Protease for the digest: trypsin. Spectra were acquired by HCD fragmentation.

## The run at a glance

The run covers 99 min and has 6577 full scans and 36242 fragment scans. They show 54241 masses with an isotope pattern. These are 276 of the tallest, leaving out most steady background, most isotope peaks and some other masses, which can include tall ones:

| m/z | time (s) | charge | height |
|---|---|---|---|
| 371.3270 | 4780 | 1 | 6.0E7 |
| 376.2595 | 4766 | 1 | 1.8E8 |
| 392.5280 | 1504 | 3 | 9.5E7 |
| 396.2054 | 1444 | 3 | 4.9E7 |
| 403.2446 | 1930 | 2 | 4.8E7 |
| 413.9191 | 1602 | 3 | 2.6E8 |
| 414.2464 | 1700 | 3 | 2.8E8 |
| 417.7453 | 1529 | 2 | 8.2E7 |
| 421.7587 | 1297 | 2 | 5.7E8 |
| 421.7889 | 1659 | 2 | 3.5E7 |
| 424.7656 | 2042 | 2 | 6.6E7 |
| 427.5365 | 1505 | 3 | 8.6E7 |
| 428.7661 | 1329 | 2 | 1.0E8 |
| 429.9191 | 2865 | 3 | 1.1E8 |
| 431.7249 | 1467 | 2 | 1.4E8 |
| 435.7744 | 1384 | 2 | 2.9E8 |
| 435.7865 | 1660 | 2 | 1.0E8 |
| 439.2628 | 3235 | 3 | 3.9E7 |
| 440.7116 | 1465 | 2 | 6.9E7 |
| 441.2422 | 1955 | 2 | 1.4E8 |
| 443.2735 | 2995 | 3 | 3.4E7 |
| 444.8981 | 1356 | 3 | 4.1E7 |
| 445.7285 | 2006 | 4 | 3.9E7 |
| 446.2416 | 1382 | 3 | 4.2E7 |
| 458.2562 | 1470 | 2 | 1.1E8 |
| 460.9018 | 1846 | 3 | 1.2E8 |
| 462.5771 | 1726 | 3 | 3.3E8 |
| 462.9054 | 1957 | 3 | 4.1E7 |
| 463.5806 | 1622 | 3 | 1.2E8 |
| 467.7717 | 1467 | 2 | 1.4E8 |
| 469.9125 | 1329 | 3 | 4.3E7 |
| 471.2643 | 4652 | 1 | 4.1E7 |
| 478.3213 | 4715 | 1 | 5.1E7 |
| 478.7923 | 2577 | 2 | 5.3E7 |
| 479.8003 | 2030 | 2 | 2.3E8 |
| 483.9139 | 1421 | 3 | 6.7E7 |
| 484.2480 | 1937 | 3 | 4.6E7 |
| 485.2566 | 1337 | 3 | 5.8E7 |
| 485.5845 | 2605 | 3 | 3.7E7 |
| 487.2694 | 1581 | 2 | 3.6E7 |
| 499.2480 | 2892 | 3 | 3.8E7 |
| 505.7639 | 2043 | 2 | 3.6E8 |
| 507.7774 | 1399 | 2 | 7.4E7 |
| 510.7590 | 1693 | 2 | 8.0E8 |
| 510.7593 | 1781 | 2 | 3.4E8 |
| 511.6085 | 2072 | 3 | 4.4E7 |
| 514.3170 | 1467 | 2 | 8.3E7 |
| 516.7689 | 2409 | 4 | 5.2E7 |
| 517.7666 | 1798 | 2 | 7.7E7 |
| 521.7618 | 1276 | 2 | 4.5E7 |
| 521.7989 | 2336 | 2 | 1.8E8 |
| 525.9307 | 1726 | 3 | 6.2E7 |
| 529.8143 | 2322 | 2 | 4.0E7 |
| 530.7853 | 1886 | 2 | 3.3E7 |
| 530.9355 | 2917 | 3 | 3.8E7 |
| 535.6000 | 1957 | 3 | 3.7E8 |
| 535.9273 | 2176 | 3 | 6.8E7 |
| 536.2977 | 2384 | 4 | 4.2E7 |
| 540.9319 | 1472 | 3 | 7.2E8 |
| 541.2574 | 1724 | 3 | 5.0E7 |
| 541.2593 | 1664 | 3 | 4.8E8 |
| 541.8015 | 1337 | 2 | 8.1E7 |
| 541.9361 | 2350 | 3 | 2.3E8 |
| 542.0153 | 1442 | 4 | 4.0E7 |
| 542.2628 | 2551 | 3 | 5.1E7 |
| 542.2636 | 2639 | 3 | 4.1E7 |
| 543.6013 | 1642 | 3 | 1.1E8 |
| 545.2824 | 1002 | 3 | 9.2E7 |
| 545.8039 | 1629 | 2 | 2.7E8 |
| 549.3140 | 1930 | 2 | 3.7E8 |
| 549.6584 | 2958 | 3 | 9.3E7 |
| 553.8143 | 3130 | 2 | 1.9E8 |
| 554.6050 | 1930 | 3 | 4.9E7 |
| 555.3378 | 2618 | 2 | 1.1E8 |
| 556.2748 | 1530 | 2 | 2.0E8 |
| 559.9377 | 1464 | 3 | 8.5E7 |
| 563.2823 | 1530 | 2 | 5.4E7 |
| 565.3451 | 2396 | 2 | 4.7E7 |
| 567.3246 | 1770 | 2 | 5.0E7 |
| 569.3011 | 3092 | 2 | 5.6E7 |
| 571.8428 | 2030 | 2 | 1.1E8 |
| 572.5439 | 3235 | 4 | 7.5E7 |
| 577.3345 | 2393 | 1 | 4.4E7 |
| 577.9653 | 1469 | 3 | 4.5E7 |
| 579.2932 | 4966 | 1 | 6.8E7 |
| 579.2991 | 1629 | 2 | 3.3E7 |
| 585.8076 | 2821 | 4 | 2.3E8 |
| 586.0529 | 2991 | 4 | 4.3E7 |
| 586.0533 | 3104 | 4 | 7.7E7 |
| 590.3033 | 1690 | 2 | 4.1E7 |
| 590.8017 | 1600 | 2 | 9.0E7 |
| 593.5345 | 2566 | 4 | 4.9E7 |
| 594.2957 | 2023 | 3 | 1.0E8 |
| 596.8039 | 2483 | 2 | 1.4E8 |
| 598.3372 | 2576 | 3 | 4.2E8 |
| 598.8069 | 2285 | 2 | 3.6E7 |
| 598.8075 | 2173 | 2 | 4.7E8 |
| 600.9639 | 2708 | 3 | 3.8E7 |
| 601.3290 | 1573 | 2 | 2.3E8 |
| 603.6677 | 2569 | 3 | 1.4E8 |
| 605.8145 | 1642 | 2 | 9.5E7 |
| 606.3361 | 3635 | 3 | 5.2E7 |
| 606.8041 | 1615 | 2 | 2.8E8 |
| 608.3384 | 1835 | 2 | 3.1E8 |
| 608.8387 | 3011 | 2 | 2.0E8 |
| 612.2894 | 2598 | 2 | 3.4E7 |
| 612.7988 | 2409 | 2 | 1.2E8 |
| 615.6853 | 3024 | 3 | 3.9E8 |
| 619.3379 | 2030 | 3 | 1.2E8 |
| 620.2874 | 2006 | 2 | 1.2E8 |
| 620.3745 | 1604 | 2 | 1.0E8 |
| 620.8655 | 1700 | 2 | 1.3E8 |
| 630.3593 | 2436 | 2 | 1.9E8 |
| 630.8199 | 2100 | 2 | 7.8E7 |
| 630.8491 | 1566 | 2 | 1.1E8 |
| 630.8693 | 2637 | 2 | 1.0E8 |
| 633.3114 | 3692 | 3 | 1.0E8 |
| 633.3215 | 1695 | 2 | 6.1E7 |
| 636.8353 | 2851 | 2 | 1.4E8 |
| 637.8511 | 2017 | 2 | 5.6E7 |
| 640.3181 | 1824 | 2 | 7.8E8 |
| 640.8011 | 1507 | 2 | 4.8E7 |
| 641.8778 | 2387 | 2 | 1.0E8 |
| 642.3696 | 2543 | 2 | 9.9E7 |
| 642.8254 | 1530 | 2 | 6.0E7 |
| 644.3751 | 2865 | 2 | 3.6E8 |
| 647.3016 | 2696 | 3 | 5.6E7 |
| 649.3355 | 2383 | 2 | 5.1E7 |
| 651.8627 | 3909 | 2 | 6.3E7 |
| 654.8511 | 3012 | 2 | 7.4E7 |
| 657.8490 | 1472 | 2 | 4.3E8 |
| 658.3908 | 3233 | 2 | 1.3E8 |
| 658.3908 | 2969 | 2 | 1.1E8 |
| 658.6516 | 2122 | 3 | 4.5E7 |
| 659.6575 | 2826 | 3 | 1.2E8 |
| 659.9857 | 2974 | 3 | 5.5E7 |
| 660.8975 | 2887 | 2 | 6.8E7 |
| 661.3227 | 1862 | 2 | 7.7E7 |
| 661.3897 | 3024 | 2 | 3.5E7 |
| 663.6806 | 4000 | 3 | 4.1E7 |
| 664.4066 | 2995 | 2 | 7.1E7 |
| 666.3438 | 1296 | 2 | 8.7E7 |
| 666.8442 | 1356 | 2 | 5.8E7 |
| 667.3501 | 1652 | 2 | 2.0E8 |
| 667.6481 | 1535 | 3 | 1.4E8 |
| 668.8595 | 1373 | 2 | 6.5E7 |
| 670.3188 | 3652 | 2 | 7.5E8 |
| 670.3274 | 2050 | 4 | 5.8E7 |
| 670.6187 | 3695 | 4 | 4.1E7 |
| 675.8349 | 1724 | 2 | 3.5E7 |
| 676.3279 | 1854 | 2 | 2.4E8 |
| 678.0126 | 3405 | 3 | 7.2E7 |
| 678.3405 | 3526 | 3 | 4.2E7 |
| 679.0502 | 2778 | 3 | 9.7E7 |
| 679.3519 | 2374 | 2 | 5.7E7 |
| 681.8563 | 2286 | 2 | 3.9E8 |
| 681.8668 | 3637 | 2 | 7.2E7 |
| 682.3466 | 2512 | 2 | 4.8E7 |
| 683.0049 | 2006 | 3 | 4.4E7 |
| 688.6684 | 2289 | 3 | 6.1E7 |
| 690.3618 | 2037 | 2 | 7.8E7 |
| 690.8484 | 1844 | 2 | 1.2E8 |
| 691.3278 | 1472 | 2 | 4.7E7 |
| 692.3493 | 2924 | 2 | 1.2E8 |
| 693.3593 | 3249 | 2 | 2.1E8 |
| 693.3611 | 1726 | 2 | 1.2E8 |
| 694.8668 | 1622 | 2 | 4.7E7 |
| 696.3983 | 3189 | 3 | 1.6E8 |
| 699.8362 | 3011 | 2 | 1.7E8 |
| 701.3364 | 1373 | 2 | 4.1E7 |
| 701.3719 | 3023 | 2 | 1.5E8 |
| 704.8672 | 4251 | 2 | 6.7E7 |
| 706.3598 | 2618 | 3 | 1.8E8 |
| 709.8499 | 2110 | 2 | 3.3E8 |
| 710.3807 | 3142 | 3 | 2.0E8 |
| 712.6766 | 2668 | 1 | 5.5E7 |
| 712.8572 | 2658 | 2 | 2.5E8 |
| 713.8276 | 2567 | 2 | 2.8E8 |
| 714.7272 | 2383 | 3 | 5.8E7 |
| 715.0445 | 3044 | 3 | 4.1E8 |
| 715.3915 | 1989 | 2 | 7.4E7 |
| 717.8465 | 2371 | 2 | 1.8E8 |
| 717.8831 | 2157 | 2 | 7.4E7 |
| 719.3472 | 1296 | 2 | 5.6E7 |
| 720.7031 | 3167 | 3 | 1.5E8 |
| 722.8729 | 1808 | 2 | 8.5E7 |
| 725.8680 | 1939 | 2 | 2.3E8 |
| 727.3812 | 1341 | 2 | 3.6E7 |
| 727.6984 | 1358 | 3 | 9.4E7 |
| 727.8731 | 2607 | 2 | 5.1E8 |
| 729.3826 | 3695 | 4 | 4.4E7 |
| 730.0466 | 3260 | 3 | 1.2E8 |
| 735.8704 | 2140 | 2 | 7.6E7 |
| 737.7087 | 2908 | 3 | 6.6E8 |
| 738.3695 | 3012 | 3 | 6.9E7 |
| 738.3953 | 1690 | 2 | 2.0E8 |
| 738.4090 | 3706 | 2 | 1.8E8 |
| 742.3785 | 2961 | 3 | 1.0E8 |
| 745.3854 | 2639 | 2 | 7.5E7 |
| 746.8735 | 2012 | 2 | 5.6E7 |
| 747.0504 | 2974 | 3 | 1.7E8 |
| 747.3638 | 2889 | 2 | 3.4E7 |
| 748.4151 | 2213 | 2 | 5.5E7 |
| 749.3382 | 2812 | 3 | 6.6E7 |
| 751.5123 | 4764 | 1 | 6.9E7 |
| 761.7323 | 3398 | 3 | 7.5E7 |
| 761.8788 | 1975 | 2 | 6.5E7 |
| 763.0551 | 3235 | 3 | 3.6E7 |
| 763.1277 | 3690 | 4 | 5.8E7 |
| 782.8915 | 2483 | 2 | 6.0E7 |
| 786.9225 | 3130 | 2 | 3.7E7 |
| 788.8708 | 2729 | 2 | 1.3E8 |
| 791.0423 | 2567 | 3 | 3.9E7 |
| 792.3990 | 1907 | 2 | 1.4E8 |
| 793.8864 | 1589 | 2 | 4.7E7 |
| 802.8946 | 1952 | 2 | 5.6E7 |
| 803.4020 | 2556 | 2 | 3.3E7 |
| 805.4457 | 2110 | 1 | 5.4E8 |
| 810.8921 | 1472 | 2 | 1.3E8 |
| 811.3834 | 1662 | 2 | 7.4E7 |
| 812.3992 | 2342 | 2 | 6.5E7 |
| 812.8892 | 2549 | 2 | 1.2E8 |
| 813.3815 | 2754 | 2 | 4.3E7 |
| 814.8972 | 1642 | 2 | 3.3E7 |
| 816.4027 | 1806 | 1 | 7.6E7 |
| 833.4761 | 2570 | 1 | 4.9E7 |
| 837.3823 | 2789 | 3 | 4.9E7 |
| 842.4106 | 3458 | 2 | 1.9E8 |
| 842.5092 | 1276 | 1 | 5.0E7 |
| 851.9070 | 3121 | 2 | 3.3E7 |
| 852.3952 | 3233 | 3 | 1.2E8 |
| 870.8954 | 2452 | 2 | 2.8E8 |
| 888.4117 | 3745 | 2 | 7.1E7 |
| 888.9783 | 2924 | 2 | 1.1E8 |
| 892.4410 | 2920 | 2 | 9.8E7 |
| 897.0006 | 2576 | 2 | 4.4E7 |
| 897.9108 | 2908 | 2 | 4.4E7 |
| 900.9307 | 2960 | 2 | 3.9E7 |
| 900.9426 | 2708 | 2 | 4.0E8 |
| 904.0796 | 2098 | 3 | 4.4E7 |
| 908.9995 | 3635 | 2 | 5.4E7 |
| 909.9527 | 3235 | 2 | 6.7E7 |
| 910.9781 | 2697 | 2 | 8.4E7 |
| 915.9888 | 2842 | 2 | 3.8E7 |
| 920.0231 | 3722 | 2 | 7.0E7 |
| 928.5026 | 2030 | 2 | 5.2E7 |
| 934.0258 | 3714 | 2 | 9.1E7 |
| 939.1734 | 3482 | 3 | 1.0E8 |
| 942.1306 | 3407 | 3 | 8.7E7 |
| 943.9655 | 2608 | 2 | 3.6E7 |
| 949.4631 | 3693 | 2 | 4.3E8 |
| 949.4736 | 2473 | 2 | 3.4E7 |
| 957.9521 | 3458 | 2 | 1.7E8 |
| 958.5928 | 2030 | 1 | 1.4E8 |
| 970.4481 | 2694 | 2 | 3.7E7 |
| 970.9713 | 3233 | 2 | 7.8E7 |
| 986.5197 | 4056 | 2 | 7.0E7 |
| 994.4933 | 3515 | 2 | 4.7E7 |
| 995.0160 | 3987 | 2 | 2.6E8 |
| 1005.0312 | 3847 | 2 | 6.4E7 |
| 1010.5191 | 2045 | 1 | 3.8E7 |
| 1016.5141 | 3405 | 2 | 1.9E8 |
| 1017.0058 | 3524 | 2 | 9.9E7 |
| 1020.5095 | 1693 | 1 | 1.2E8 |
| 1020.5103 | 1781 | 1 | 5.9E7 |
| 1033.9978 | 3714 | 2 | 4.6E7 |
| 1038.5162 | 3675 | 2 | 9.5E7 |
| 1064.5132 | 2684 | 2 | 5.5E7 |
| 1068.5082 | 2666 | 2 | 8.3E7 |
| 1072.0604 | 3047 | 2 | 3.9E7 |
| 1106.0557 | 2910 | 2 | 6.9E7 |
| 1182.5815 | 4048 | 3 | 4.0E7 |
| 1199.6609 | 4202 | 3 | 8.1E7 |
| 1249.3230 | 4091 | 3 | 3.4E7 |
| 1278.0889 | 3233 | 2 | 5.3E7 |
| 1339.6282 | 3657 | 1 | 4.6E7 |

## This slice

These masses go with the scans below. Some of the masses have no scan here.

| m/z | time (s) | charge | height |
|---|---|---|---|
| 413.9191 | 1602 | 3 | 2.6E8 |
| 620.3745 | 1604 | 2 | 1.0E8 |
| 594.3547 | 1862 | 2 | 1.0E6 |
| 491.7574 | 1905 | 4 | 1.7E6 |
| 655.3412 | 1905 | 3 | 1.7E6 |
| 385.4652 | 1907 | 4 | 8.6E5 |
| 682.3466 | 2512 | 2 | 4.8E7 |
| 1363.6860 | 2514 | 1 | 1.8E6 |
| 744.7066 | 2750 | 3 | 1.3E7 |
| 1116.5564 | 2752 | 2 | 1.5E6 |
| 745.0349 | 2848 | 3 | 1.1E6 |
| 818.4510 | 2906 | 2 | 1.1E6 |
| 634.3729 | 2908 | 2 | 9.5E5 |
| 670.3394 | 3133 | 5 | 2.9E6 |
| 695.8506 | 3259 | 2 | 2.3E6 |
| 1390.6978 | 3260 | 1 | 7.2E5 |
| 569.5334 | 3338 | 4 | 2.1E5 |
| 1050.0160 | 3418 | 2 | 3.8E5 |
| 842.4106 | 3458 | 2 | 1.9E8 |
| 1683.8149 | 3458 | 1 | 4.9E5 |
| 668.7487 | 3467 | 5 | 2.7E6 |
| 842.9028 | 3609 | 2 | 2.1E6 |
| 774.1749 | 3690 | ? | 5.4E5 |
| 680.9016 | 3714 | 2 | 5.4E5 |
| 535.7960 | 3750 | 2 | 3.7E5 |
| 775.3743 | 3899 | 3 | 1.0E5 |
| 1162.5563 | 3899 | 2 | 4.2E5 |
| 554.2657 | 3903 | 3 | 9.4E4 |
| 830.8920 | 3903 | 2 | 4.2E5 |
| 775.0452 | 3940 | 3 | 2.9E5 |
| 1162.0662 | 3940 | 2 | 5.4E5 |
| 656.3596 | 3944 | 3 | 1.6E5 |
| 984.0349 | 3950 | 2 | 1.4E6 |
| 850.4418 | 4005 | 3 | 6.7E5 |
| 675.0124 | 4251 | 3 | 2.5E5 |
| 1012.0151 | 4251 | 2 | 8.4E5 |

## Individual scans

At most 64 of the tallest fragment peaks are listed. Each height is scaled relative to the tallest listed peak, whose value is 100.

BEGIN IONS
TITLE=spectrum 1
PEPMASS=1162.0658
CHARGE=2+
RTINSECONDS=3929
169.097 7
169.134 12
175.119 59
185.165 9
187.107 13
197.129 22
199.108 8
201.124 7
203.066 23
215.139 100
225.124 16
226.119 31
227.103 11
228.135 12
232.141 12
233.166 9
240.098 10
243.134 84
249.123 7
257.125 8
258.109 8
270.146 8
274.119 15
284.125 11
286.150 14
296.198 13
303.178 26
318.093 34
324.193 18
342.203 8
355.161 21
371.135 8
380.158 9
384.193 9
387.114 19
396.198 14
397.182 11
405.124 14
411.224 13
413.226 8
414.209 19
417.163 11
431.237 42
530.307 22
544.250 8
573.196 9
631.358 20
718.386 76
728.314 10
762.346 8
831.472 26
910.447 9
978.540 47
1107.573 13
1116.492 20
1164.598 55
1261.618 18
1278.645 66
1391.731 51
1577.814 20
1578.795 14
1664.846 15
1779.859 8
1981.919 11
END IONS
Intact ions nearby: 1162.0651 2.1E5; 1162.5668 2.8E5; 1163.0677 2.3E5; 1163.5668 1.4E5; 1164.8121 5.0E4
Interpretation: ELVSDDSWLNGEFISTVQQR (prob. 0.99)
Peak labels: 175.119 y1; 303.178 y2; 431.237 y3; 530.307 y4; 631.358 y5; 718.386 y6; 831.472 y7; 978.540 y8; 1107.573 y9; 1164.598 y10; 1278.645 y11; 1391.731 y12; 1577.814 y13; 1664.846 y14; 1779.859 y15; 1981.919 y17; 243.134 b2; 342.203 b3; 286.150 y2-NH3; 413.226 y3-H2O; 414.209 y3-NH3; 1261.618 y11-NH3; 225.124 b2-H2O; 324.193 b3-H2O; 411.224 b4-H2O; 728.314 b7-H2O; 215.139 a2; 169.097 internal-VS-H2O; 187.107 internal-VS; 201.124 internal-IS; 203.066 internal-SD; 228.135 internal-LN; 257.125 internal-QQ; 274.119 internal-SW; 318.093 internal-SDD; 405.124 internal-SDDS; 417.163 internal-VSDD

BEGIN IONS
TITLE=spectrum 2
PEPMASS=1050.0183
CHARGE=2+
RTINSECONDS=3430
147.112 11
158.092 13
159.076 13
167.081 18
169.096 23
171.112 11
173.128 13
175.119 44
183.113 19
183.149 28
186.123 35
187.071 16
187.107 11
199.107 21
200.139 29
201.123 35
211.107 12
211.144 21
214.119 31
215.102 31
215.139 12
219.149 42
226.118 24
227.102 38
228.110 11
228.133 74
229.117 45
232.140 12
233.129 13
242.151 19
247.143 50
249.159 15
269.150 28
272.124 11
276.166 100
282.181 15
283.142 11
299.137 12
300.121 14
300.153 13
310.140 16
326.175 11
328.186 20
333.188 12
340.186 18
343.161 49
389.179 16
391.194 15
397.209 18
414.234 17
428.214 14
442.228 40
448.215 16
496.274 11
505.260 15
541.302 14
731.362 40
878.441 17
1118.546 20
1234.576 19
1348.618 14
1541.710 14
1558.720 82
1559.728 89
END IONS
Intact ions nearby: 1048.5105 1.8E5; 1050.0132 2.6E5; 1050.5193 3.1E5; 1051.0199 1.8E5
Interpretation: VDLNVPLDDNLNITDD[+57.0215]TR (prob. 0.35); alternatively VDLNVPLDDNLNITD[+57.0215]DTR (prob. 0.30)
Peak labels (first sequence): 175.119 y1; 276.166 y2; 448.215 y3; 1118.546 y9; 1558.720 y13; 215.102 b2; 328.186 b3; 442.228 b4; 541.302 b5; 158.092 y1-NH3; 1541.710 y13-NH3; 187.107 a2; 414.234 a4; 343.161 internal-DLN; 1559.728 y13 13C

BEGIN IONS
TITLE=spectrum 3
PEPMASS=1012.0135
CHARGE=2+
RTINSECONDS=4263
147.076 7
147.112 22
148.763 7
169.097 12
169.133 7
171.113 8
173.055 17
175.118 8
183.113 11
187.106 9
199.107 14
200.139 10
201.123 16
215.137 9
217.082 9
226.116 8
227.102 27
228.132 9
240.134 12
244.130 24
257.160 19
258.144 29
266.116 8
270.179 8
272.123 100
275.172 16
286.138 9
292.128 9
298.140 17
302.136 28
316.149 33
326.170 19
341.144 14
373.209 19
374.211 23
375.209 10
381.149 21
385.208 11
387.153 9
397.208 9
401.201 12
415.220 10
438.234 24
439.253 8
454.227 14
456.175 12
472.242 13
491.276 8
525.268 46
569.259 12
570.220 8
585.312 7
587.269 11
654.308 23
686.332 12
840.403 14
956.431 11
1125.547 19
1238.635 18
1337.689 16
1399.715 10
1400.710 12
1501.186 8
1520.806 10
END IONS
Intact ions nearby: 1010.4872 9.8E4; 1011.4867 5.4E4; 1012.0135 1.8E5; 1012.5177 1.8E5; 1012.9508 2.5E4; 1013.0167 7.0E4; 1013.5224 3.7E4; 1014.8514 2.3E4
Interpretation: DGVLSDVVLGLDSVESYQK (prob. 0.99)
Peak labels: 147.112 y1; 275.172 y2; 438.234 y3; 525.268 y4; 654.308 y5; 840.403 y7; 1125.547 y10; 1238.635 y11; 1337.689 y12; 173.055 b2; 272.123 b3; 385.208 b4; 472.242 b5; 587.269 b6; 686.332 b7; 257.160 y2-H2O; 258.144 y2-NH3; 454.227 b5-H2O; 569.259 b6-H2O; 244.130 a3; 169.097 internal-SV-H2O; 171.113 internal-LG; 183.113 internal-LS-H2O; 187.106 internal-SV; 201.123 internal-LS; 217.082 internal-ES; 270.179 internal-GVL; 286.138 internal-GLD; 292.128 internal-YQ; 298.140 internal-LSD-H2O; 302.136 internal-SDV; 316.149 internal-LSD; 401.201 internal-SDVV; 415.220 internal-VLSD

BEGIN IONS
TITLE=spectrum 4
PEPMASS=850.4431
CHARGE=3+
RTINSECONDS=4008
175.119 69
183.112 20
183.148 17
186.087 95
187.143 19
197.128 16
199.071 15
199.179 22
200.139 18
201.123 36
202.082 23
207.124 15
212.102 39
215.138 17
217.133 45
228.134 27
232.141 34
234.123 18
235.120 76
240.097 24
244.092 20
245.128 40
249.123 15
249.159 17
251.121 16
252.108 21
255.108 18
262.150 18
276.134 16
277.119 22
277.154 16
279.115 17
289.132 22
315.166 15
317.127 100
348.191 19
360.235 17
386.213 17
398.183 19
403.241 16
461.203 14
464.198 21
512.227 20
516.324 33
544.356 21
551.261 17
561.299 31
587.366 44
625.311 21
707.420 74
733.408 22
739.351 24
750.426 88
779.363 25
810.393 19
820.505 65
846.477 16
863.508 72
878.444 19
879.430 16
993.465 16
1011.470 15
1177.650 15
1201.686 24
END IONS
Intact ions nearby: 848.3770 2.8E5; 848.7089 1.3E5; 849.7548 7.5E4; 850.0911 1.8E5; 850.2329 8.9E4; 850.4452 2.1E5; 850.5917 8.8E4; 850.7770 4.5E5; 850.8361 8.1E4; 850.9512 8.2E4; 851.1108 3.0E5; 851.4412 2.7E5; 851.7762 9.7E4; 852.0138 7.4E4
Interpretation: NAMFVPHYNLNANSIIYALK[+43.0058]GR (prob. 0.45); alternatively NAMFVPHYNLNANSILYALK[+43.0058]GR (prob. 0.45)
Peak labels (first sequence): 175.119 y1; 232.141 y2; 403.241 y3; 516.324 y4; 587.366 y5; 750.426 y6; 863.508 y7; 186.087 b2; 317.127 b3; 464.198 b4; 386.213 y3-NH3; 846.477 y7-NH3; 779.363 b7-H2O; 289.132 a3; 315.166 internal-NSI; 348.191 internal-IYA; 398.183 internal-PHY; 512.227 internal-PHYN; 625.311 internal-PHYNL; 739.351 internal-PHYNLN

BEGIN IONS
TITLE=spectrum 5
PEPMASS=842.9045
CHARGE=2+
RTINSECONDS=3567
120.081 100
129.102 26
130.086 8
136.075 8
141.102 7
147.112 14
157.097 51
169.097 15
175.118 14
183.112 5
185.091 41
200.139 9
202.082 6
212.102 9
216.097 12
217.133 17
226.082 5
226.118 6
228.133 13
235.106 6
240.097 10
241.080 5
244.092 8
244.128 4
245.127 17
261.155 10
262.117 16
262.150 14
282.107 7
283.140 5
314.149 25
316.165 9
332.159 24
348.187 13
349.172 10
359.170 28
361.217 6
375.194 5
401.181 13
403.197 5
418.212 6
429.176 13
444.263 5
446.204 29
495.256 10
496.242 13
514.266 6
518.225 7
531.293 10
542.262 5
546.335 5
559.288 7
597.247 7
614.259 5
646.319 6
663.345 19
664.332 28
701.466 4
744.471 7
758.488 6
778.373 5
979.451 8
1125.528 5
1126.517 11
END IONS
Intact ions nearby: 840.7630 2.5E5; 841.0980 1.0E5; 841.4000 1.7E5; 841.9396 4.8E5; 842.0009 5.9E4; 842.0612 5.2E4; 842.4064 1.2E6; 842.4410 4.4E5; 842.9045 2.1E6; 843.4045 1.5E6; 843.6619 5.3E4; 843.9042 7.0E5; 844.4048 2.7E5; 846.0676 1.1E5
Interpretation: SPFNIFSNN[+0.9840]PAFSNK (prob. 0.80); alternatively SPFNIFSN[+0.9840]NPAFSNK (prob. 0.05)
Peak labels (first sequence): 147.112 y1; 261.155 y2; 348.187 y3; 495.256 y4; 663.345 y6; 778.373 y7; 979.451 y9; 1126.517 y10; 185.091 b2; 332.159 b3; 446.204 b4; 559.288 b5; 129.102 y1-H2O; 130.086 y1-NH3; 244.128 y2-NH3; 646.319 y6-NH3; 314.149 b3-H2O; 429.176 b4-NH3; 542.262 b5-NH3; 157.097 a2; 531.293 a5; 141.102 internal-PA-CO; 169.097 internal-PA; 200.139 internal-NI-CO; 202.082 internal-SN; 217.133 internal-PF-CO; 228.133 internal-NI; 235.106 internal-FS; 245.127 internal-PF; 262.117 internal-FN; 316.165 internal-PAF; 359.170 internal-PFN; 403.197 internal-PAFS; 120.081 immonium F

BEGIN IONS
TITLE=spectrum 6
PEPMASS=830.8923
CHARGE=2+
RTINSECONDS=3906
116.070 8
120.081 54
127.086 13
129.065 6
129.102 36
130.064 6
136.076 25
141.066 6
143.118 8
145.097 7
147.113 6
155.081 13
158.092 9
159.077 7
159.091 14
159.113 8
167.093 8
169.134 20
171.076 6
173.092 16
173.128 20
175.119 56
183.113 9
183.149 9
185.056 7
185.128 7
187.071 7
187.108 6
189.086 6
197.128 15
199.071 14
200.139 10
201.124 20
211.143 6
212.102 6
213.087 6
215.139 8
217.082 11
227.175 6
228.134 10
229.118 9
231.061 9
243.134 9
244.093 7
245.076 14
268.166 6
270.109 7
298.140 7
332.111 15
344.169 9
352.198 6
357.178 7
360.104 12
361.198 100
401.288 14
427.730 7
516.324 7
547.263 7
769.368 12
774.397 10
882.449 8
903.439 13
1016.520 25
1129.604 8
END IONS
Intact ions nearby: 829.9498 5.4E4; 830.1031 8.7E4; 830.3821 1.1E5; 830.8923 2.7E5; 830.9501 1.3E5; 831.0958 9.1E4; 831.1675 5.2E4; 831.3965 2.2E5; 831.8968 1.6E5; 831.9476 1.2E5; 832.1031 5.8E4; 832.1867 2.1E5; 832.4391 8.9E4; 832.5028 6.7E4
Interpretation: ATDDEILENIADWR (prob. 0.99)
Peak labels: 175.119 y1; 361.198 y2; 547.263 y4; 774.397 y6; 903.439 y7; 1016.520 y8; 1129.604 y9; 173.092 b2; 158.092 y1-NH3; 344.169 y2-NH3; 155.081 b2-H2O; 270.109 b3-H2O; 145.097 a2; 332.111 internal-TDD; 357.178 internal-LEN; 360.104 internal-DDE; 159.091 immonium W

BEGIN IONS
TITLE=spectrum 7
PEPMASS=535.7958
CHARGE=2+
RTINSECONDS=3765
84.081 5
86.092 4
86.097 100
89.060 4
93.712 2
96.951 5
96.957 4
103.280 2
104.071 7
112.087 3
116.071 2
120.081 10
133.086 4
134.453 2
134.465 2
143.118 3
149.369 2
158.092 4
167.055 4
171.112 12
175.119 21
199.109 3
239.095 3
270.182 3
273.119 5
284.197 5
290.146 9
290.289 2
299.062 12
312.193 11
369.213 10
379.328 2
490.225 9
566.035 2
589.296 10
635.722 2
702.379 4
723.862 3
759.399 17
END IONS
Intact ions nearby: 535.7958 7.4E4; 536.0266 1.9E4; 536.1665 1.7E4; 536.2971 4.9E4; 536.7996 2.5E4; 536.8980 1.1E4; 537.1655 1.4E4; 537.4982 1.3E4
Interpretation: [+27.9949]-GIIGLVAEDR (prob. 0.85)
Peak labels: 175.119 y1; 290.146 y2; 490.225 y4; 589.296 y5; 702.379 y6; 759.399 y7; 199.109 b2; 312.193 b3; 369.213 b4; 158.092 y1-NH3; 273.119 y2-NH3; 171.112 a2; 284.197 a3; 270.182 internal-GLV; 86.097 immonium L/I; 112.087 immonium R-NH3

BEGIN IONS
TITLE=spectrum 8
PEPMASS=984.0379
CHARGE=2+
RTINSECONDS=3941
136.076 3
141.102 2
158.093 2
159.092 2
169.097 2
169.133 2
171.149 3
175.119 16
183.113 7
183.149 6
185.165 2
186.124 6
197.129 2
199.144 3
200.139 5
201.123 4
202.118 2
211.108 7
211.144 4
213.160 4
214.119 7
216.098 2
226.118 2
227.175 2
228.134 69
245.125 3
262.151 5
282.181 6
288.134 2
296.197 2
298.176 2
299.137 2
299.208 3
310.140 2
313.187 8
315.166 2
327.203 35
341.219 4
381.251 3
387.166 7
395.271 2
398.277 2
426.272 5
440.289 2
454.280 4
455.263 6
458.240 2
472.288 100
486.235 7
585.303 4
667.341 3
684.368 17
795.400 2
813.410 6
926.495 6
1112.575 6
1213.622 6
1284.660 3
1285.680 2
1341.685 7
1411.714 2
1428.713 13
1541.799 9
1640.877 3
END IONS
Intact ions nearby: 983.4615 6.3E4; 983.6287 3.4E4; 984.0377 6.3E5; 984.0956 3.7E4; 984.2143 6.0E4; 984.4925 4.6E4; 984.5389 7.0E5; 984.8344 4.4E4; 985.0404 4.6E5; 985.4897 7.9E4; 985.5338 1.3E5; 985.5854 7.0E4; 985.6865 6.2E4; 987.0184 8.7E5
Interpretation: LNVVLSGATWLEPDPISR (prob. 0.99)
Peak labels: 175.119 y1; 262.151 y2; 472.288 y4; 684.368 y6; 813.410 y7; 926.495 y8; 1112.575 y9; 1213.622 y10; 1284.660 y11; 1341.685 y12; 1428.713 y13; 1541.799 y14; 1640.877 y15; 228.134 b2; 327.203 b3; 426.272 b4; 158.093 y1-NH3; 245.125 y2-NH3; 454.280 y4-H2O; 455.263 y4-NH3; 667.341 y6-NH3; 795.400 y7-H2O; 211.108 b2-NH3; 200.139 a2; 299.208 a3; 398.277 a4; 171.149 internal-VV-CO; 183.113 internal-LS-H2O; 183.149 internal-PI-CO; 185.165 internal-VL-CO; 186.124 internal-NV-CO; 199.144 internal-VV; 201.123 internal-LS; 211.144 internal-PI; 213.160 internal-VL; 214.119 internal-NV; 216.098 internal-SGA; 288.134 internal-TW; 298.176 internal-PIS; 310.140 internal-PDP; 313.187 internal-NVV; 159.092 immonium W

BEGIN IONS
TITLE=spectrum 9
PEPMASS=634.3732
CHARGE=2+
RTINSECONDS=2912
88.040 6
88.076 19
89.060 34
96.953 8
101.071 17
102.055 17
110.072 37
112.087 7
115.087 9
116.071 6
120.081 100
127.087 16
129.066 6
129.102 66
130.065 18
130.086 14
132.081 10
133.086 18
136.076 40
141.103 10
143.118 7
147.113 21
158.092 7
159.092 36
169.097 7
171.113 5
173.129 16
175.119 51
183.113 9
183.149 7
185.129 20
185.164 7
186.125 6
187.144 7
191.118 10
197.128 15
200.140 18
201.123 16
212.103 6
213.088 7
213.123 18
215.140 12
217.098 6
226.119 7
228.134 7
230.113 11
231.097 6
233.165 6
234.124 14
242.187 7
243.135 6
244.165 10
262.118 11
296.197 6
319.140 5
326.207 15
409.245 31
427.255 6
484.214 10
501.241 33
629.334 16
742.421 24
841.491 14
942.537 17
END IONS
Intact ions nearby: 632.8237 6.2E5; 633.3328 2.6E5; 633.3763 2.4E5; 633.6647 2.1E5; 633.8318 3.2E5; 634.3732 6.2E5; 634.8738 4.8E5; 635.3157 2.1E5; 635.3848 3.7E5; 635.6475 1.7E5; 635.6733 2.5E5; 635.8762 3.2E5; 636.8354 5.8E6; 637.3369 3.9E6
Interpretation: [+27.9949]-AILTVLKPNDR (prob. 0.80)
Peak labels: 175.119 y1; 501.241 y4; 629.334 y5; 742.421 y6; 841.491 y7; 942.537 y8; 213.123 b2; 326.207 b3; 427.255 b4; 158.092 y1-NH3; 484.214 y4-NH3; 409.245 b4-H2O; 185.129 a2; 88.040 immonium D; 112.087 immonium R-NH3

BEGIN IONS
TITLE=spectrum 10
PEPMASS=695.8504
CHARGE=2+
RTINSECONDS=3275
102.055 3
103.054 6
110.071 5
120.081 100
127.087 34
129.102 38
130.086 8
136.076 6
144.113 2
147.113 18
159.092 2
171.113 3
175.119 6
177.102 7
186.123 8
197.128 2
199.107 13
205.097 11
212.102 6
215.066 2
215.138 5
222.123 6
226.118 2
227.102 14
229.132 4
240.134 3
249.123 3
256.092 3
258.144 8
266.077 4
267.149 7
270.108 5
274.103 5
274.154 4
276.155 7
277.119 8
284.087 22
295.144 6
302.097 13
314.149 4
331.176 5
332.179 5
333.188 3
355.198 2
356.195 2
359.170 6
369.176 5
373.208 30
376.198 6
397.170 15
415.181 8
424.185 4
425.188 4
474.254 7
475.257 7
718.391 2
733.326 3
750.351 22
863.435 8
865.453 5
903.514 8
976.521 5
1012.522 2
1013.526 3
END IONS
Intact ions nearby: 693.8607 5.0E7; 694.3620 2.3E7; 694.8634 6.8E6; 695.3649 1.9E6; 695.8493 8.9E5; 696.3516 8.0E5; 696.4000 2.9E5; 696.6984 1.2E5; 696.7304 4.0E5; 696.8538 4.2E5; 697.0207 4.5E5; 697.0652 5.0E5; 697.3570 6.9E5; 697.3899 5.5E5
Interpretation: [+27.9949]-EGSLLLPNYNSR (prob. 0.90)
Peak labels: 175.119 y1; 750.351 y6; 863.435 y7; 976.521 y8; 215.066 b2; 302.097 b3; 415.181 b4; 359.170 y3-NH3; 733.326 y6-NH3; 284.087 b3-H2O; 397.170 b4-H2O; 274.103 a3; 240.134 internal-GSL-H2O; 258.144 internal-GSL; 102.055 immonium E; 136.076 immonium Y

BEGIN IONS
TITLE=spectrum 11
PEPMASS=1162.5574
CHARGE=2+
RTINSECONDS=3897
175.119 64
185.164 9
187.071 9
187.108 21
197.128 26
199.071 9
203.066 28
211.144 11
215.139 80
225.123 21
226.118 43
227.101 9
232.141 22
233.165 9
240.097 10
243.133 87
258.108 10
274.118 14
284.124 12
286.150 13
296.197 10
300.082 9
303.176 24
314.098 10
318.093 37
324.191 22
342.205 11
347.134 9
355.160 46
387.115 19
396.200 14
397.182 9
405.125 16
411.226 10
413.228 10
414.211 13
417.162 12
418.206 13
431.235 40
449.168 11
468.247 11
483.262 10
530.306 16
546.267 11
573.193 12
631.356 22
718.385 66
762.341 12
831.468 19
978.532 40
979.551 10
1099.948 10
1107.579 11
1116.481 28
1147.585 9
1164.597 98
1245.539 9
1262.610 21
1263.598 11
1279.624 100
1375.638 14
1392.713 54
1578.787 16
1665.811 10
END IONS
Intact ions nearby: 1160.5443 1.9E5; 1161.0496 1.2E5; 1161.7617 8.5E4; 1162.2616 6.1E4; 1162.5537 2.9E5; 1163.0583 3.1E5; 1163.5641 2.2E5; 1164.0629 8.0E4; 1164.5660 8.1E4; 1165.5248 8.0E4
Against scan 1, the neutral mass is about 0.98 Da heavier. Shared peaks include that scan's y3, y4, y5, y6, y7, y8, y9 and y10. Moved by the same mass: scan 1's y11 to 1279.624, y12 to 1392.713, y13 to 1578.787, y14 to 1665.811.
Interpretation: ELVSDDSWLN[+0.9840]GEFISTVQQR (prob. 0.99)
Peak labels: 175.119 y1; 303.176 y2; 431.235 y3; 530.306 y4; 631.356 y5; 718.385 y6; 831.468 y7; 978.532 y8; 1107.579 y9; 1164.597 y10; 1279.624 y11; 1392.713 y12; 1578.787 y13; 1665.811 y14; 243.133 b2; 342.205 b3; 286.150 y2-NH3; 413.228 y3-H2O; 414.211 y3-NH3; 1147.585 y10-NH3; 1262.610 y11-NH3; 225.123 b2-H2O; 324.191 b3-H2O; 411.226 b4-H2O; 215.139 a2; 187.071 internal-GE; 187.108 internal-VS; 203.066 internal-SD; 274.118 internal-SW; 300.082 internal-SDD-H2O; 318.093 internal-SDD; 405.125 internal-SDDS; 417.162 internal-VSDD; 449.168 internal-N[+0.9840]GEF

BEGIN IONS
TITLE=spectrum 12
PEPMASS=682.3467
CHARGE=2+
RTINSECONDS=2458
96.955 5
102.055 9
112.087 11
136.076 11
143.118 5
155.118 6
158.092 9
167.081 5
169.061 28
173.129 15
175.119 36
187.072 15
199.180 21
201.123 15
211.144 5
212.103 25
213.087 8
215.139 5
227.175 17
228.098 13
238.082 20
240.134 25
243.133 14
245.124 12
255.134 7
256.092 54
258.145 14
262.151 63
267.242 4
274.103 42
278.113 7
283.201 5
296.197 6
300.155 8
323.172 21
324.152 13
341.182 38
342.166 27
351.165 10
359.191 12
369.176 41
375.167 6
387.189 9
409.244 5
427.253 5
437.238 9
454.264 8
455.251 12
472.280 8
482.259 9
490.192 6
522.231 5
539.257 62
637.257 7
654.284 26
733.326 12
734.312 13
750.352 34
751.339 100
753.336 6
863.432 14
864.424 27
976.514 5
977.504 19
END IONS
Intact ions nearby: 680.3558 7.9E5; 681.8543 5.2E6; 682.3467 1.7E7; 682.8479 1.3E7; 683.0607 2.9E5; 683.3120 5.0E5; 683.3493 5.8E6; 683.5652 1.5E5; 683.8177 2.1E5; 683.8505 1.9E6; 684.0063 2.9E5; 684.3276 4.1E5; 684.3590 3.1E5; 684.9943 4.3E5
Interpretation: EGSLLLPN[+0.9840]YNSR (prob. 0.90); alternatively EGSLLLPNYN[+0.9840]SR (prob. 0.10)
Peak labels (first sequence): 175.119 y1; 262.151 y2; 539.257 y4; 654.284 y5; 751.339 y6; 864.424 y7; 977.504 y8; 187.072 b2; 274.103 b3; 387.189 b4; 158.092 y1-NH3; 245.124 y2-NH3; 522.231 y4-NH3; 637.257 y5-NH3; 733.326 y6-H2O; 734.312 y6-NH3; 169.061 b2-H2O; 256.092 b3-H2O; 369.176 b4-H2O; 482.259 b5-H2O; 102.055 a1; 359.191 a4; 173.129 internal-SL-CO; 199.180 internal-LL-CO; 201.123 internal-SL; 211.144 internal-LP; 213.087 internal-PN[+0.9840]; 227.175 internal-LL; 240.134 internal-GSL-H2O; 258.145 internal-GSL; 278.113 internal-YN; 490.192 internal-PN[+0.9840]YN; 112.087 immonium R-NH3; 136.076 immonium Y

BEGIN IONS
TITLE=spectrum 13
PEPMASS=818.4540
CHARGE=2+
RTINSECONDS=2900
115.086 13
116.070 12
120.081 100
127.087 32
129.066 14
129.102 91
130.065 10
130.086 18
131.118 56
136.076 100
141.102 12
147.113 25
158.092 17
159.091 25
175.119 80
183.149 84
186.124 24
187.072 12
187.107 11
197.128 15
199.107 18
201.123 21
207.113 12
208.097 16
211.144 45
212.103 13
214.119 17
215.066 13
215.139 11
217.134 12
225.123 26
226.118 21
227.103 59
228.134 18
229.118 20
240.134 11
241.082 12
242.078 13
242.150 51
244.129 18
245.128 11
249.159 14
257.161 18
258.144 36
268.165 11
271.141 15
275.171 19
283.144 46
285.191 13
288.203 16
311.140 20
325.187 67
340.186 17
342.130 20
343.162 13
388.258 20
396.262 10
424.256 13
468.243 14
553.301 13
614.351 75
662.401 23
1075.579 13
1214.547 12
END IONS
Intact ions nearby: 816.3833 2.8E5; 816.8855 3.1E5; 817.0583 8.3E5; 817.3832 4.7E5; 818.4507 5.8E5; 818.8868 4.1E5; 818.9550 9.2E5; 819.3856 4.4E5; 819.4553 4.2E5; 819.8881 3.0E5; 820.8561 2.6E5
Interpretation: IPEALKHC[+57.0215]GKNIQK (prob. 0.30); alternatively IK[+43.0058]YIGLSEASAATIR (prob. 0.15)
Peak labels (first sequence): 147.113 y1; 275.171 y2; 388.258 y3; 211.144 b2; 340.186 b3; 129.102 y1-H2O; 130.086 y1-NH3; 257.161 y2-H2O; 258.144 y2-NH3; 183.149 a2

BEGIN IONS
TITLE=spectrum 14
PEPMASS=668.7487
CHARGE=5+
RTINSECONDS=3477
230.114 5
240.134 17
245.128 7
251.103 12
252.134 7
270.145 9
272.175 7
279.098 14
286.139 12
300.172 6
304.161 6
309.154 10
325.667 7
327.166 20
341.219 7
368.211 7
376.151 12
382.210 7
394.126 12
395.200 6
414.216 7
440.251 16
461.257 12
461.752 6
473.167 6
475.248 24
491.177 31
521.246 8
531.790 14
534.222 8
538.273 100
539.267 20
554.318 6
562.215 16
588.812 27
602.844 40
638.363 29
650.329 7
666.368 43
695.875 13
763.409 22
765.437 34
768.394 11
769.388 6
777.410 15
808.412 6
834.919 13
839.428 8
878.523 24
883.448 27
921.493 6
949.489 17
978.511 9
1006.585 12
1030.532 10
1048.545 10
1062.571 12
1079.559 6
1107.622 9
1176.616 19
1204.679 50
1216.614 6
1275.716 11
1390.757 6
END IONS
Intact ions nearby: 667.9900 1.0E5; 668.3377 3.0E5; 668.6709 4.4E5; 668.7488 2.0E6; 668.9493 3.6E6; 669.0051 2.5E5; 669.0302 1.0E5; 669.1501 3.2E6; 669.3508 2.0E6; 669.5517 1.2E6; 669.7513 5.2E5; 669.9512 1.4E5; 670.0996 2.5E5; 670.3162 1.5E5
Interpretation: EGVPTAVSHGLWLNIPDYDAPTQLVKPHER (prob. 0.99)
Peak labels: 304.161 y2; 538.273 y4; 666.368 y5; 765.437 y6; 878.523 y7; 1006.585 y8; 1107.622 y9; 554.318 y9²⁺; 1204.679 y10; 602.844 y10²⁺; 1275.716 y11; 638.363 y11²⁺; 1390.757 y12; 695.875 y12²⁺; 777.410 y13²⁺; 834.919 y14²⁺; 883.448 y15²⁺; 286.139 b3; 1048.545 b11; 521.246 y4-NH3; 1030.532 b11-H2O; 1216.614 b12-H2O; 230.114 internal-TQ; 251.103 internal-DY-CO; 252.134 internal-PTA-H2O; 270.145 internal-PTA; 272.175 internal-LW-CO; 279.098 internal-DY; 300.172 internal-LW; 309.154 internal-PTQ-H2O; 327.166 internal-PTQ; 341.219 internal-LNI; 376.151 internal-PDY; 394.126 internal-DYD; 414.216 internal-WLN; 440.251 internal-PTQL; 491.177 internal-PDYD; 562.215 internal-PDYDA

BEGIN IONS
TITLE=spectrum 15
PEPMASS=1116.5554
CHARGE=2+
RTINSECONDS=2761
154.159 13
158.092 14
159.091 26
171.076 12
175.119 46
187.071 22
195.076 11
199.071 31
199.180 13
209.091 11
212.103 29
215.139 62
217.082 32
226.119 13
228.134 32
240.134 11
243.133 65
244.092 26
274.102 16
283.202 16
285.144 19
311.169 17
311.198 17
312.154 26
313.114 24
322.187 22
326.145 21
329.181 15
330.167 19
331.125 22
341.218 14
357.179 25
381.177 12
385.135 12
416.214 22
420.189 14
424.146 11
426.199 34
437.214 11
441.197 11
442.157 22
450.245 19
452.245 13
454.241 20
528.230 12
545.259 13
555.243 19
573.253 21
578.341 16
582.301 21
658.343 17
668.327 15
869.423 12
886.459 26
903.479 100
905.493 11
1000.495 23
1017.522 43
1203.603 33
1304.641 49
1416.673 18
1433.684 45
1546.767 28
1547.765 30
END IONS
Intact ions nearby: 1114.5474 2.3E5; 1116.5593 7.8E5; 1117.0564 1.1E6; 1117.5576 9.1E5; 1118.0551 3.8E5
Interpretation: IESEGGLIETWNPNNKQFR (prob. 0.99)
Peak labels: 175.119 y1; 322.187 y2; 450.245 y3; 578.341 y4; 903.479 y7; 1017.522 y8; 1203.603 y9; 1304.641 y10; 1433.684 y11; 1546.767 y12; 243.133 b2; 330.167 b3; 573.253 b6; 158.092 y1-NH3; 886.459 y7-NH3; 1000.495 y8-NH3; 1416.673 y11-NH3; 312.154 b3-H2O; 441.197 b4-H2O; 555.243 b6-H2O; 668.327 b7-H2O; 215.139 a2; 545.259 a6; 187.071 internal-EG; 199.071 internal-ES-H2O; 212.103 internal-NP; 217.082 internal-ES; 228.134 internal-GGL; 244.092 internal-EGG; 274.102 internal-SEG; 326.145 internal-NPN; 331.125 internal-SEGG; 341.218 internal-GGLI; 357.179 internal-EGGL; 454.241 internal-PNNK; 582.301 internal-PNNKQ; 159.091 immonium W; 1547.765 y12 13C

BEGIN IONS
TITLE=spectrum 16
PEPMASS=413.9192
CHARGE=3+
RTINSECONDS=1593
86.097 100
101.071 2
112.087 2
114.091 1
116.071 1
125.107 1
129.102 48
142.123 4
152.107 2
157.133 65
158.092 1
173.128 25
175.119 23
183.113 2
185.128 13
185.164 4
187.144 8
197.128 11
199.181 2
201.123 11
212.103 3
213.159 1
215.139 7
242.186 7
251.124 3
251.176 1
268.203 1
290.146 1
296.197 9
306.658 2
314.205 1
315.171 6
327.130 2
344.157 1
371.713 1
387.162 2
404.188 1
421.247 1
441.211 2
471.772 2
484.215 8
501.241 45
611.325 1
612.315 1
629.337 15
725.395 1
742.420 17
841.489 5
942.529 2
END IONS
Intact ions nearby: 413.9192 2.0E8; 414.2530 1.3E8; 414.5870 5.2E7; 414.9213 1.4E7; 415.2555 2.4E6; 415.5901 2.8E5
Interpretation: AILTVLKPNDR (prob. 0.99)
Peak labels: 175.119 y1; 290.146 y2; 404.188 y3; 501.241 y4; 251.124 y4²⁺; 629.337 y5; 315.171 y5²⁺; 742.420 y6; 371.713 y6²⁺; 841.489 y7; 421.247 y7²⁺; 942.529 y8; 471.772 y8²⁺; 185.128 b2; 158.092 y1-NH3; 387.162 y3-NH3; 484.215 y4-NH3; 611.325 y5-H2O; 612.315 y5-NH3; 306.658 y5-NH3²⁺; 725.395 y6-NH3; 157.133 a2; 173.128 internal-TV-CO; 183.113 internal-TV-H2O; 185.164 internal-VL-CO; 187.144 internal-LT-CO; 197.128 internal-LT-H2O; 201.123 internal-TV; 212.103 internal-PN; 213.159 internal-VL; 215.139 internal-LT; 242.186 internal-LK; 296.197 internal-LTV-H2O; 314.205 internal-LTV; 327.130 internal-PND; 86.097 immonium L/I; 112.087 immonium R-NH3

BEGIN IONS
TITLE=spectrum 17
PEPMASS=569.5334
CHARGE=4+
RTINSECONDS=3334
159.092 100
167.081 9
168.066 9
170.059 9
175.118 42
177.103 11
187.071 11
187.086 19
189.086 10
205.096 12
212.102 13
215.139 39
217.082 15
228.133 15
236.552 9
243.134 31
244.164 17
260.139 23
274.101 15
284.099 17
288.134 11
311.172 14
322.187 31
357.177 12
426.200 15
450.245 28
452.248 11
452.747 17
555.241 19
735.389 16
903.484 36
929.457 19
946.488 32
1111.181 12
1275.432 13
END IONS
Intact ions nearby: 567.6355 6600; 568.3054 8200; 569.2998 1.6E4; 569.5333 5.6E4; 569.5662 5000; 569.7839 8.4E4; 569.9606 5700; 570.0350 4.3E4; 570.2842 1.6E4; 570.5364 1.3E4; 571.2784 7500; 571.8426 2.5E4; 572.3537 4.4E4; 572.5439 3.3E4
Interpretation: IESEGGLIETWNPNNK[+43.0058]QFR (prob. 0.40)
Peak labels: 175.118 y1; 322.187 y2; 450.245 y3; 311.172 y4²⁺; 735.389 y5; 946.488 y7; 243.134 b2; 929.457 y7-NH3; 555.241 b6-H2O; 215.139 a2; 187.071 internal-EG; 189.086 internal-ES-CO; 212.102 internal-NP; 217.082 internal-ES; 228.133 internal-GGL; 260.139 internal-TW-CO; 274.101 internal-SEG; 288.134 internal-TW; 357.177 internal-EGGL; 159.092 immonium W

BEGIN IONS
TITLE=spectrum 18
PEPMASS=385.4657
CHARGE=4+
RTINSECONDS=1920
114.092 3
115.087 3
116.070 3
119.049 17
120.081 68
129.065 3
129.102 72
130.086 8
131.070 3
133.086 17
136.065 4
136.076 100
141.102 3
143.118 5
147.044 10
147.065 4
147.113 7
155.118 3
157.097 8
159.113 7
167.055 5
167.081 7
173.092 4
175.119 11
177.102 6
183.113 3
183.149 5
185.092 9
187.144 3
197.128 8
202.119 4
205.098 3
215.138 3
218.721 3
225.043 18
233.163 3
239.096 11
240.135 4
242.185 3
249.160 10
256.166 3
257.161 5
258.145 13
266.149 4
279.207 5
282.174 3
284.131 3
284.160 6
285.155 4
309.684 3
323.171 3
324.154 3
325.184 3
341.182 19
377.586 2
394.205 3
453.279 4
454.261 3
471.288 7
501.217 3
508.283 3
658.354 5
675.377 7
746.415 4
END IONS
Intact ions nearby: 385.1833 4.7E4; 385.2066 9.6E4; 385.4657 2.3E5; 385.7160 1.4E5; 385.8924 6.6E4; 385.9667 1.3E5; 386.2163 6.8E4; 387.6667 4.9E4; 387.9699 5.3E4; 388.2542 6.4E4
Interpretation: unidentified

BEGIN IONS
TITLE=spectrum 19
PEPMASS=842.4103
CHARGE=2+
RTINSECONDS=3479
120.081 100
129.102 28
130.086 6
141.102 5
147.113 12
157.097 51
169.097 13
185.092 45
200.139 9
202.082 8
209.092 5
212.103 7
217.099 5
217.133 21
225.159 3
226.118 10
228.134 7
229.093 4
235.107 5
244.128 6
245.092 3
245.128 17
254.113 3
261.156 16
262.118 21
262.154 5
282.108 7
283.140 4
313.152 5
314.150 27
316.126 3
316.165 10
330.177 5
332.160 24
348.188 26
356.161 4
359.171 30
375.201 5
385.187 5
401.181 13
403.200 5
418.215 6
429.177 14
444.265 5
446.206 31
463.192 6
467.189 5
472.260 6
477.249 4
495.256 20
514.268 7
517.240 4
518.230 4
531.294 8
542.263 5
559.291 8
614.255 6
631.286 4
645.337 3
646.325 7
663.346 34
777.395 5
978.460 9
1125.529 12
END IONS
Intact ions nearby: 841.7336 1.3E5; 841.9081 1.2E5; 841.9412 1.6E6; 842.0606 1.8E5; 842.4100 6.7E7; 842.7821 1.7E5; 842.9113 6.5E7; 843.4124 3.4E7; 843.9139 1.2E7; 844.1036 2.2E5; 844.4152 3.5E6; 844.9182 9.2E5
Interpretation: SPFNIFSNNPAFSNK (prob. 0.99)
Peak labels: 147.113 y1; 261.156 y2; 348.188 y3; 495.256 y4; 663.346 y6; 777.395 y7; 978.460 y9; 1125.529 y10; 185.092 b2; 332.160 b3; 446.206 b4; 559.291 b5; 129.102 y1-H2O; 130.086 y1-NH3; 244.128 y2-NH3; 330.177 y3-H2O; 477.249 y4-H2O; 645.337 y6-H2O; 646.325 y6-NH3; 314.150 b3-H2O; 429.177 b4-NH3; 542.263 b5-NH3; 157.097 a2; 531.294 a5; 141.102 internal-PA-CO; 169.097 internal-PA; 200.139 internal-NI-CO; 202.082 internal-SN; 212.103 internal-NP; 217.099 internal-FS-H2O; 217.133 internal-PF-CO; 228.134 internal-NI; 229.093 internal-NN; 235.107 internal-FS; 245.128 internal-PF; 262.118 internal-FN; 283.140 internal-NPA; 316.126 internal-SNN; 316.165 internal-PAF; 359.171 internal-PFN; 375.201 internal-FNI; 403.200 internal-PAFS; 463.192 internal-FSNN; 517.240 internal-PAFSN; 120.081 immonium F

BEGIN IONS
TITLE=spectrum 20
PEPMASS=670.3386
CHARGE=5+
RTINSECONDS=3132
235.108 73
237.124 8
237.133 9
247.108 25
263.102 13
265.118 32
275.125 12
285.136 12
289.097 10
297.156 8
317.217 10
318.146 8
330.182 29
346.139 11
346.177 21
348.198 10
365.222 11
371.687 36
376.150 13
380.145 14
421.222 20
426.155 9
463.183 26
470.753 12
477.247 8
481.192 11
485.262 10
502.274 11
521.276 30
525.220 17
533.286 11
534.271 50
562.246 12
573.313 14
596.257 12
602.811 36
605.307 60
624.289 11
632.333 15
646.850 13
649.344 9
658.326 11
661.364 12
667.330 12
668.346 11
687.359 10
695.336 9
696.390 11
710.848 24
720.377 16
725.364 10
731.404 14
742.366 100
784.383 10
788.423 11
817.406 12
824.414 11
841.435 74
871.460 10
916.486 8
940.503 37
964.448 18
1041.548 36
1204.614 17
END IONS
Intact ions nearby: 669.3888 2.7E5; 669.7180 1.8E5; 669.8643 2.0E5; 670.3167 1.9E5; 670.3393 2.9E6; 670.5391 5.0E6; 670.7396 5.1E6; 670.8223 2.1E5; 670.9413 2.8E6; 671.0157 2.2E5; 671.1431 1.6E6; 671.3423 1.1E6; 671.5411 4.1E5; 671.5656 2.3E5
Interpretation: no reliable match

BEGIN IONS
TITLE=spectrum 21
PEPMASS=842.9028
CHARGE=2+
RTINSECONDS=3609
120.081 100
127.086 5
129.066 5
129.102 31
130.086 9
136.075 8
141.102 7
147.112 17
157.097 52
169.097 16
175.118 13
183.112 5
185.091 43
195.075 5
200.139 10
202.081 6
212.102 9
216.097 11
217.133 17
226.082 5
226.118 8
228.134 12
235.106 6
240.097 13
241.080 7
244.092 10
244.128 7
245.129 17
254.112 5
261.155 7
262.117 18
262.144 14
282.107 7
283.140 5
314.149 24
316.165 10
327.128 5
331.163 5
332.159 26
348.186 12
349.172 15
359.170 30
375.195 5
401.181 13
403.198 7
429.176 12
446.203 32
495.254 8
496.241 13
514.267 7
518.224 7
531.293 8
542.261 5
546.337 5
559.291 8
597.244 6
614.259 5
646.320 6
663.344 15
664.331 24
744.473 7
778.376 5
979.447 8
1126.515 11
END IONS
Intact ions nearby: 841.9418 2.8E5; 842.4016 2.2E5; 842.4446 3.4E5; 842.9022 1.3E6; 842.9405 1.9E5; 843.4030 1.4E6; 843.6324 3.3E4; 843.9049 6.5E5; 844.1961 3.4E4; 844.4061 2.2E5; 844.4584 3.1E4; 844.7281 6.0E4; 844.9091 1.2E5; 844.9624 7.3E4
Interpretation: SPFNIFSNNPAFSN[+0.9840]K (prob. 0.45); alternatively SPFNIFSNN[+0.9840]PAFSNK (prob. 0.40)
Peak labels (first sequence): 147.112 y1; 262.144 y2; 349.172 y3; 496.241 y4; 664.331 y6; 778.376 y7; 979.447 y9; 1126.515 y10; 185.091 b2; 332.159 b3; 446.203 b4; 559.291 b5; 129.102 y1-H2O; 130.086 y1-NH3; 244.128 y2-H2O; 331.163 y3-H2O; 646.320 y6-H2O; 314.149 b3-H2O; 429.176 b4-NH3; 542.261 b5-NH3; 157.097 a2; 531.293 a5; 141.102 internal-PA-CO; 169.097 internal-PA; 200.139 internal-NI-CO; 202.081 internal-SN; 212.102 internal-NP; 217.133 internal-PF-CO; 228.134 internal-NI; 235.106 internal-FS; 245.129 internal-PF; 262.117 internal-FN; 283.140 internal-NPA; 316.165 internal-PAF; 359.170 internal-PFN; 403.198 internal-PAFS; 518.224 internal-PAFSN[+0.9840]; 120.081 immonium F

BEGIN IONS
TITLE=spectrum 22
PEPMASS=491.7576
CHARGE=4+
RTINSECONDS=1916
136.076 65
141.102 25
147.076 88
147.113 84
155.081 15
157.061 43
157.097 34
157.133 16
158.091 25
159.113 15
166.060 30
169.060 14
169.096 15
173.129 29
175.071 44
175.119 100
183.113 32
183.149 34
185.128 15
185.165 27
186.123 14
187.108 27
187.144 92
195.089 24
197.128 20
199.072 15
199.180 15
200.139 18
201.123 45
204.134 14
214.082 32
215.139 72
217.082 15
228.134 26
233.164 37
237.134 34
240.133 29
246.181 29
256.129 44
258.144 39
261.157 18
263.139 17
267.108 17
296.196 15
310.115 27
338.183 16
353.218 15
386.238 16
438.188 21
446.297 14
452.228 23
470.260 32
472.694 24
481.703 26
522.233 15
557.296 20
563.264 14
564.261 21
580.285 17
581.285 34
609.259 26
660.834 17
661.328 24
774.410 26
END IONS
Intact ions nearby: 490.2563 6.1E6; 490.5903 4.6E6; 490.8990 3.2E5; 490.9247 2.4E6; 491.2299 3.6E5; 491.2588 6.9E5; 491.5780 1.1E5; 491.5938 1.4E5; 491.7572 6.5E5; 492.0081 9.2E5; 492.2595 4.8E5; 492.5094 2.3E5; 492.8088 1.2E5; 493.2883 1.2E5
Interpretation: SSGVTLVHGDLADHESLVK (prob. 0.90)
Peak labels: 147.113 y1; 246.181 y2; 446.297 y4; 660.834 y12²⁺; 175.071 b2; 215.139 y4-NH3²⁺; 157.061 b2-H2O; 214.082 b3-H2O; 147.076 a2; 240.133 internal-GVT-H2O; 258.144 internal-GVT; 310.115 internal-HGD

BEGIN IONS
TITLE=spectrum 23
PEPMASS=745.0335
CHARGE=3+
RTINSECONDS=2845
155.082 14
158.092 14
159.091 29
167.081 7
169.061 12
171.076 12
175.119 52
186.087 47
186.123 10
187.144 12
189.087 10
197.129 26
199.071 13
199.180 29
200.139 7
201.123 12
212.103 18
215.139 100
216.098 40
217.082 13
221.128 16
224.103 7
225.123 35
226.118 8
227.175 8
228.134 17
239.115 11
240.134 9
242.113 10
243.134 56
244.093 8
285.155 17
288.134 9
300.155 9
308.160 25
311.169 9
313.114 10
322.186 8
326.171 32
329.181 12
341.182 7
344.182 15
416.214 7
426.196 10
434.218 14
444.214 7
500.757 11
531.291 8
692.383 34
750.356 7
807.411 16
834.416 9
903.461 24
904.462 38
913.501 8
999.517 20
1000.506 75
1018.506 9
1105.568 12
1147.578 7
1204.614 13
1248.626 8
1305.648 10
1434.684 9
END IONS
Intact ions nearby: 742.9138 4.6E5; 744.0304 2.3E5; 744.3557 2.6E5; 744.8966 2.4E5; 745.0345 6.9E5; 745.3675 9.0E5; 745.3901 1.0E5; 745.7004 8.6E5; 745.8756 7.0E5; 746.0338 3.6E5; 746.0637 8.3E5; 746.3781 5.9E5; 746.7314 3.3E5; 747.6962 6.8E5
Relative to scan 15, the neutral mass is about 0.98 Da heavier. The peaks in common include scan 15's b2, y1 and y2. Moved by the same mass: that scan's y7 to 904.462, y8 to 1018.506, y11 to 1434.684.
Interpretation: IESEGGLIETWNPN[+0.9840]NKQFR (prob. 0.95)
Peak labels: 175.119 y1; 322.186 y2; 692.383 y5; 807.411 y6; 904.462 y7; 1018.506 y8; 1434.684 y11; 243.134 b2; 158.092 y1-NH3; 225.123 b2-H2O; 215.139 a2; 228.134 internal-GGL; 244.093 internal-EGG; 326.171 internal-IET-H2O; 344.182 internal-IET; 159.091 immonium W

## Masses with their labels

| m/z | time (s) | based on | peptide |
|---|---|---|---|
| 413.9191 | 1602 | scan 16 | AILTVLKPNDR |
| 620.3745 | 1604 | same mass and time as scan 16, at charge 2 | AILTVLKPNDR |
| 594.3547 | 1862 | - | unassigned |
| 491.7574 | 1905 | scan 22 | SSGVTLVHGDLADHESLVK |
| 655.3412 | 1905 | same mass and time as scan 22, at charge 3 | SSGVTLVHGDLADHESLVK |
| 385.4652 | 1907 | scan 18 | unassigned |
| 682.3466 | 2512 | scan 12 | EGSLLLPN[+0.9840]YNSR (site uncertain) |
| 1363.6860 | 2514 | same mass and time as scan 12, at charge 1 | EGSLLLPN[+0.9840]YNSR (site uncertain) |
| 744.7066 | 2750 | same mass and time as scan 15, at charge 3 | IESEGGLIETWNPNNKQFR |
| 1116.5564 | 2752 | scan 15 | IESEGGLIETWNPNNKQFR |
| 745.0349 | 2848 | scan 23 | IESEGGLIETWNPN[+0.9840]NKQFR |
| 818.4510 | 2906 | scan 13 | IPEALKHC[+57.0215]GKNIQK (only a guess) |
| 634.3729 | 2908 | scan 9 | [+27.9949]-AILTVLKPNDR (uncertain) |
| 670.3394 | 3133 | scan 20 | unassigned |
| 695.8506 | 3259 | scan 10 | [+27.9949]-EGSLLLPNYNSR |
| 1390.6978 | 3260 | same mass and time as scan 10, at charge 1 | [+27.9949]-EGSLLLPNYNSR |
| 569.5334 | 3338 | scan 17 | IESEGGLIETWNPNNK[+43.0058]QFR (only a guess) |
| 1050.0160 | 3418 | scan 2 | VDLNVPLDDNLNITDD[+57.0215]TR (only a guess) |
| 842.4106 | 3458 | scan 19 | SPFNIFSNNPAFSNK |
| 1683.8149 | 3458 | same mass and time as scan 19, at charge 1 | SPFNIFSNNPAFSNK |
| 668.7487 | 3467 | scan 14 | EGVPTAVSHGLWLNIPDYDAPTQLVKPHER |
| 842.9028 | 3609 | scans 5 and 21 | SPFNIFSNN[+0.9840]PAFSNK (site uncertain) |
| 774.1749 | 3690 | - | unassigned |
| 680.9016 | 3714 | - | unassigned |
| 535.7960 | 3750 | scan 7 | [+27.9949]-GIIGLVAEDR |
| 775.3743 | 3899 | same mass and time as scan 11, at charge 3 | ELVSDDSWLN[+0.9840]GEFISTVQQR |
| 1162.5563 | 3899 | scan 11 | ELVSDDSWLN[+0.9840]GEFISTVQQR |
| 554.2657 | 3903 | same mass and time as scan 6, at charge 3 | ATDDEILENIADWR |
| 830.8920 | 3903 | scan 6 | ATDDEILENIADWR |
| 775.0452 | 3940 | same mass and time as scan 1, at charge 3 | ELVSDDSWLNGEFISTVQQR |
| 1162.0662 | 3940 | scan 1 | ELVSDDSWLNGEFISTVQQR |
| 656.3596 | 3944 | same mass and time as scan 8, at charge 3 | LNVVLSGATWLEPDPISR |
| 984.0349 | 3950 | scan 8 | LNVVLSGATWLEPDPISR |
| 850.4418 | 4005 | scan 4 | NAMFVPHYNLNANSIIYALK[+43.0058]GR (I or L uncertain) |
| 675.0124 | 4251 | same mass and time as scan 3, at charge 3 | DGVLSDVVLGLDSVESYQK |
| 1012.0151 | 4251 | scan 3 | DGVLSDVVLGLDSVESYQK |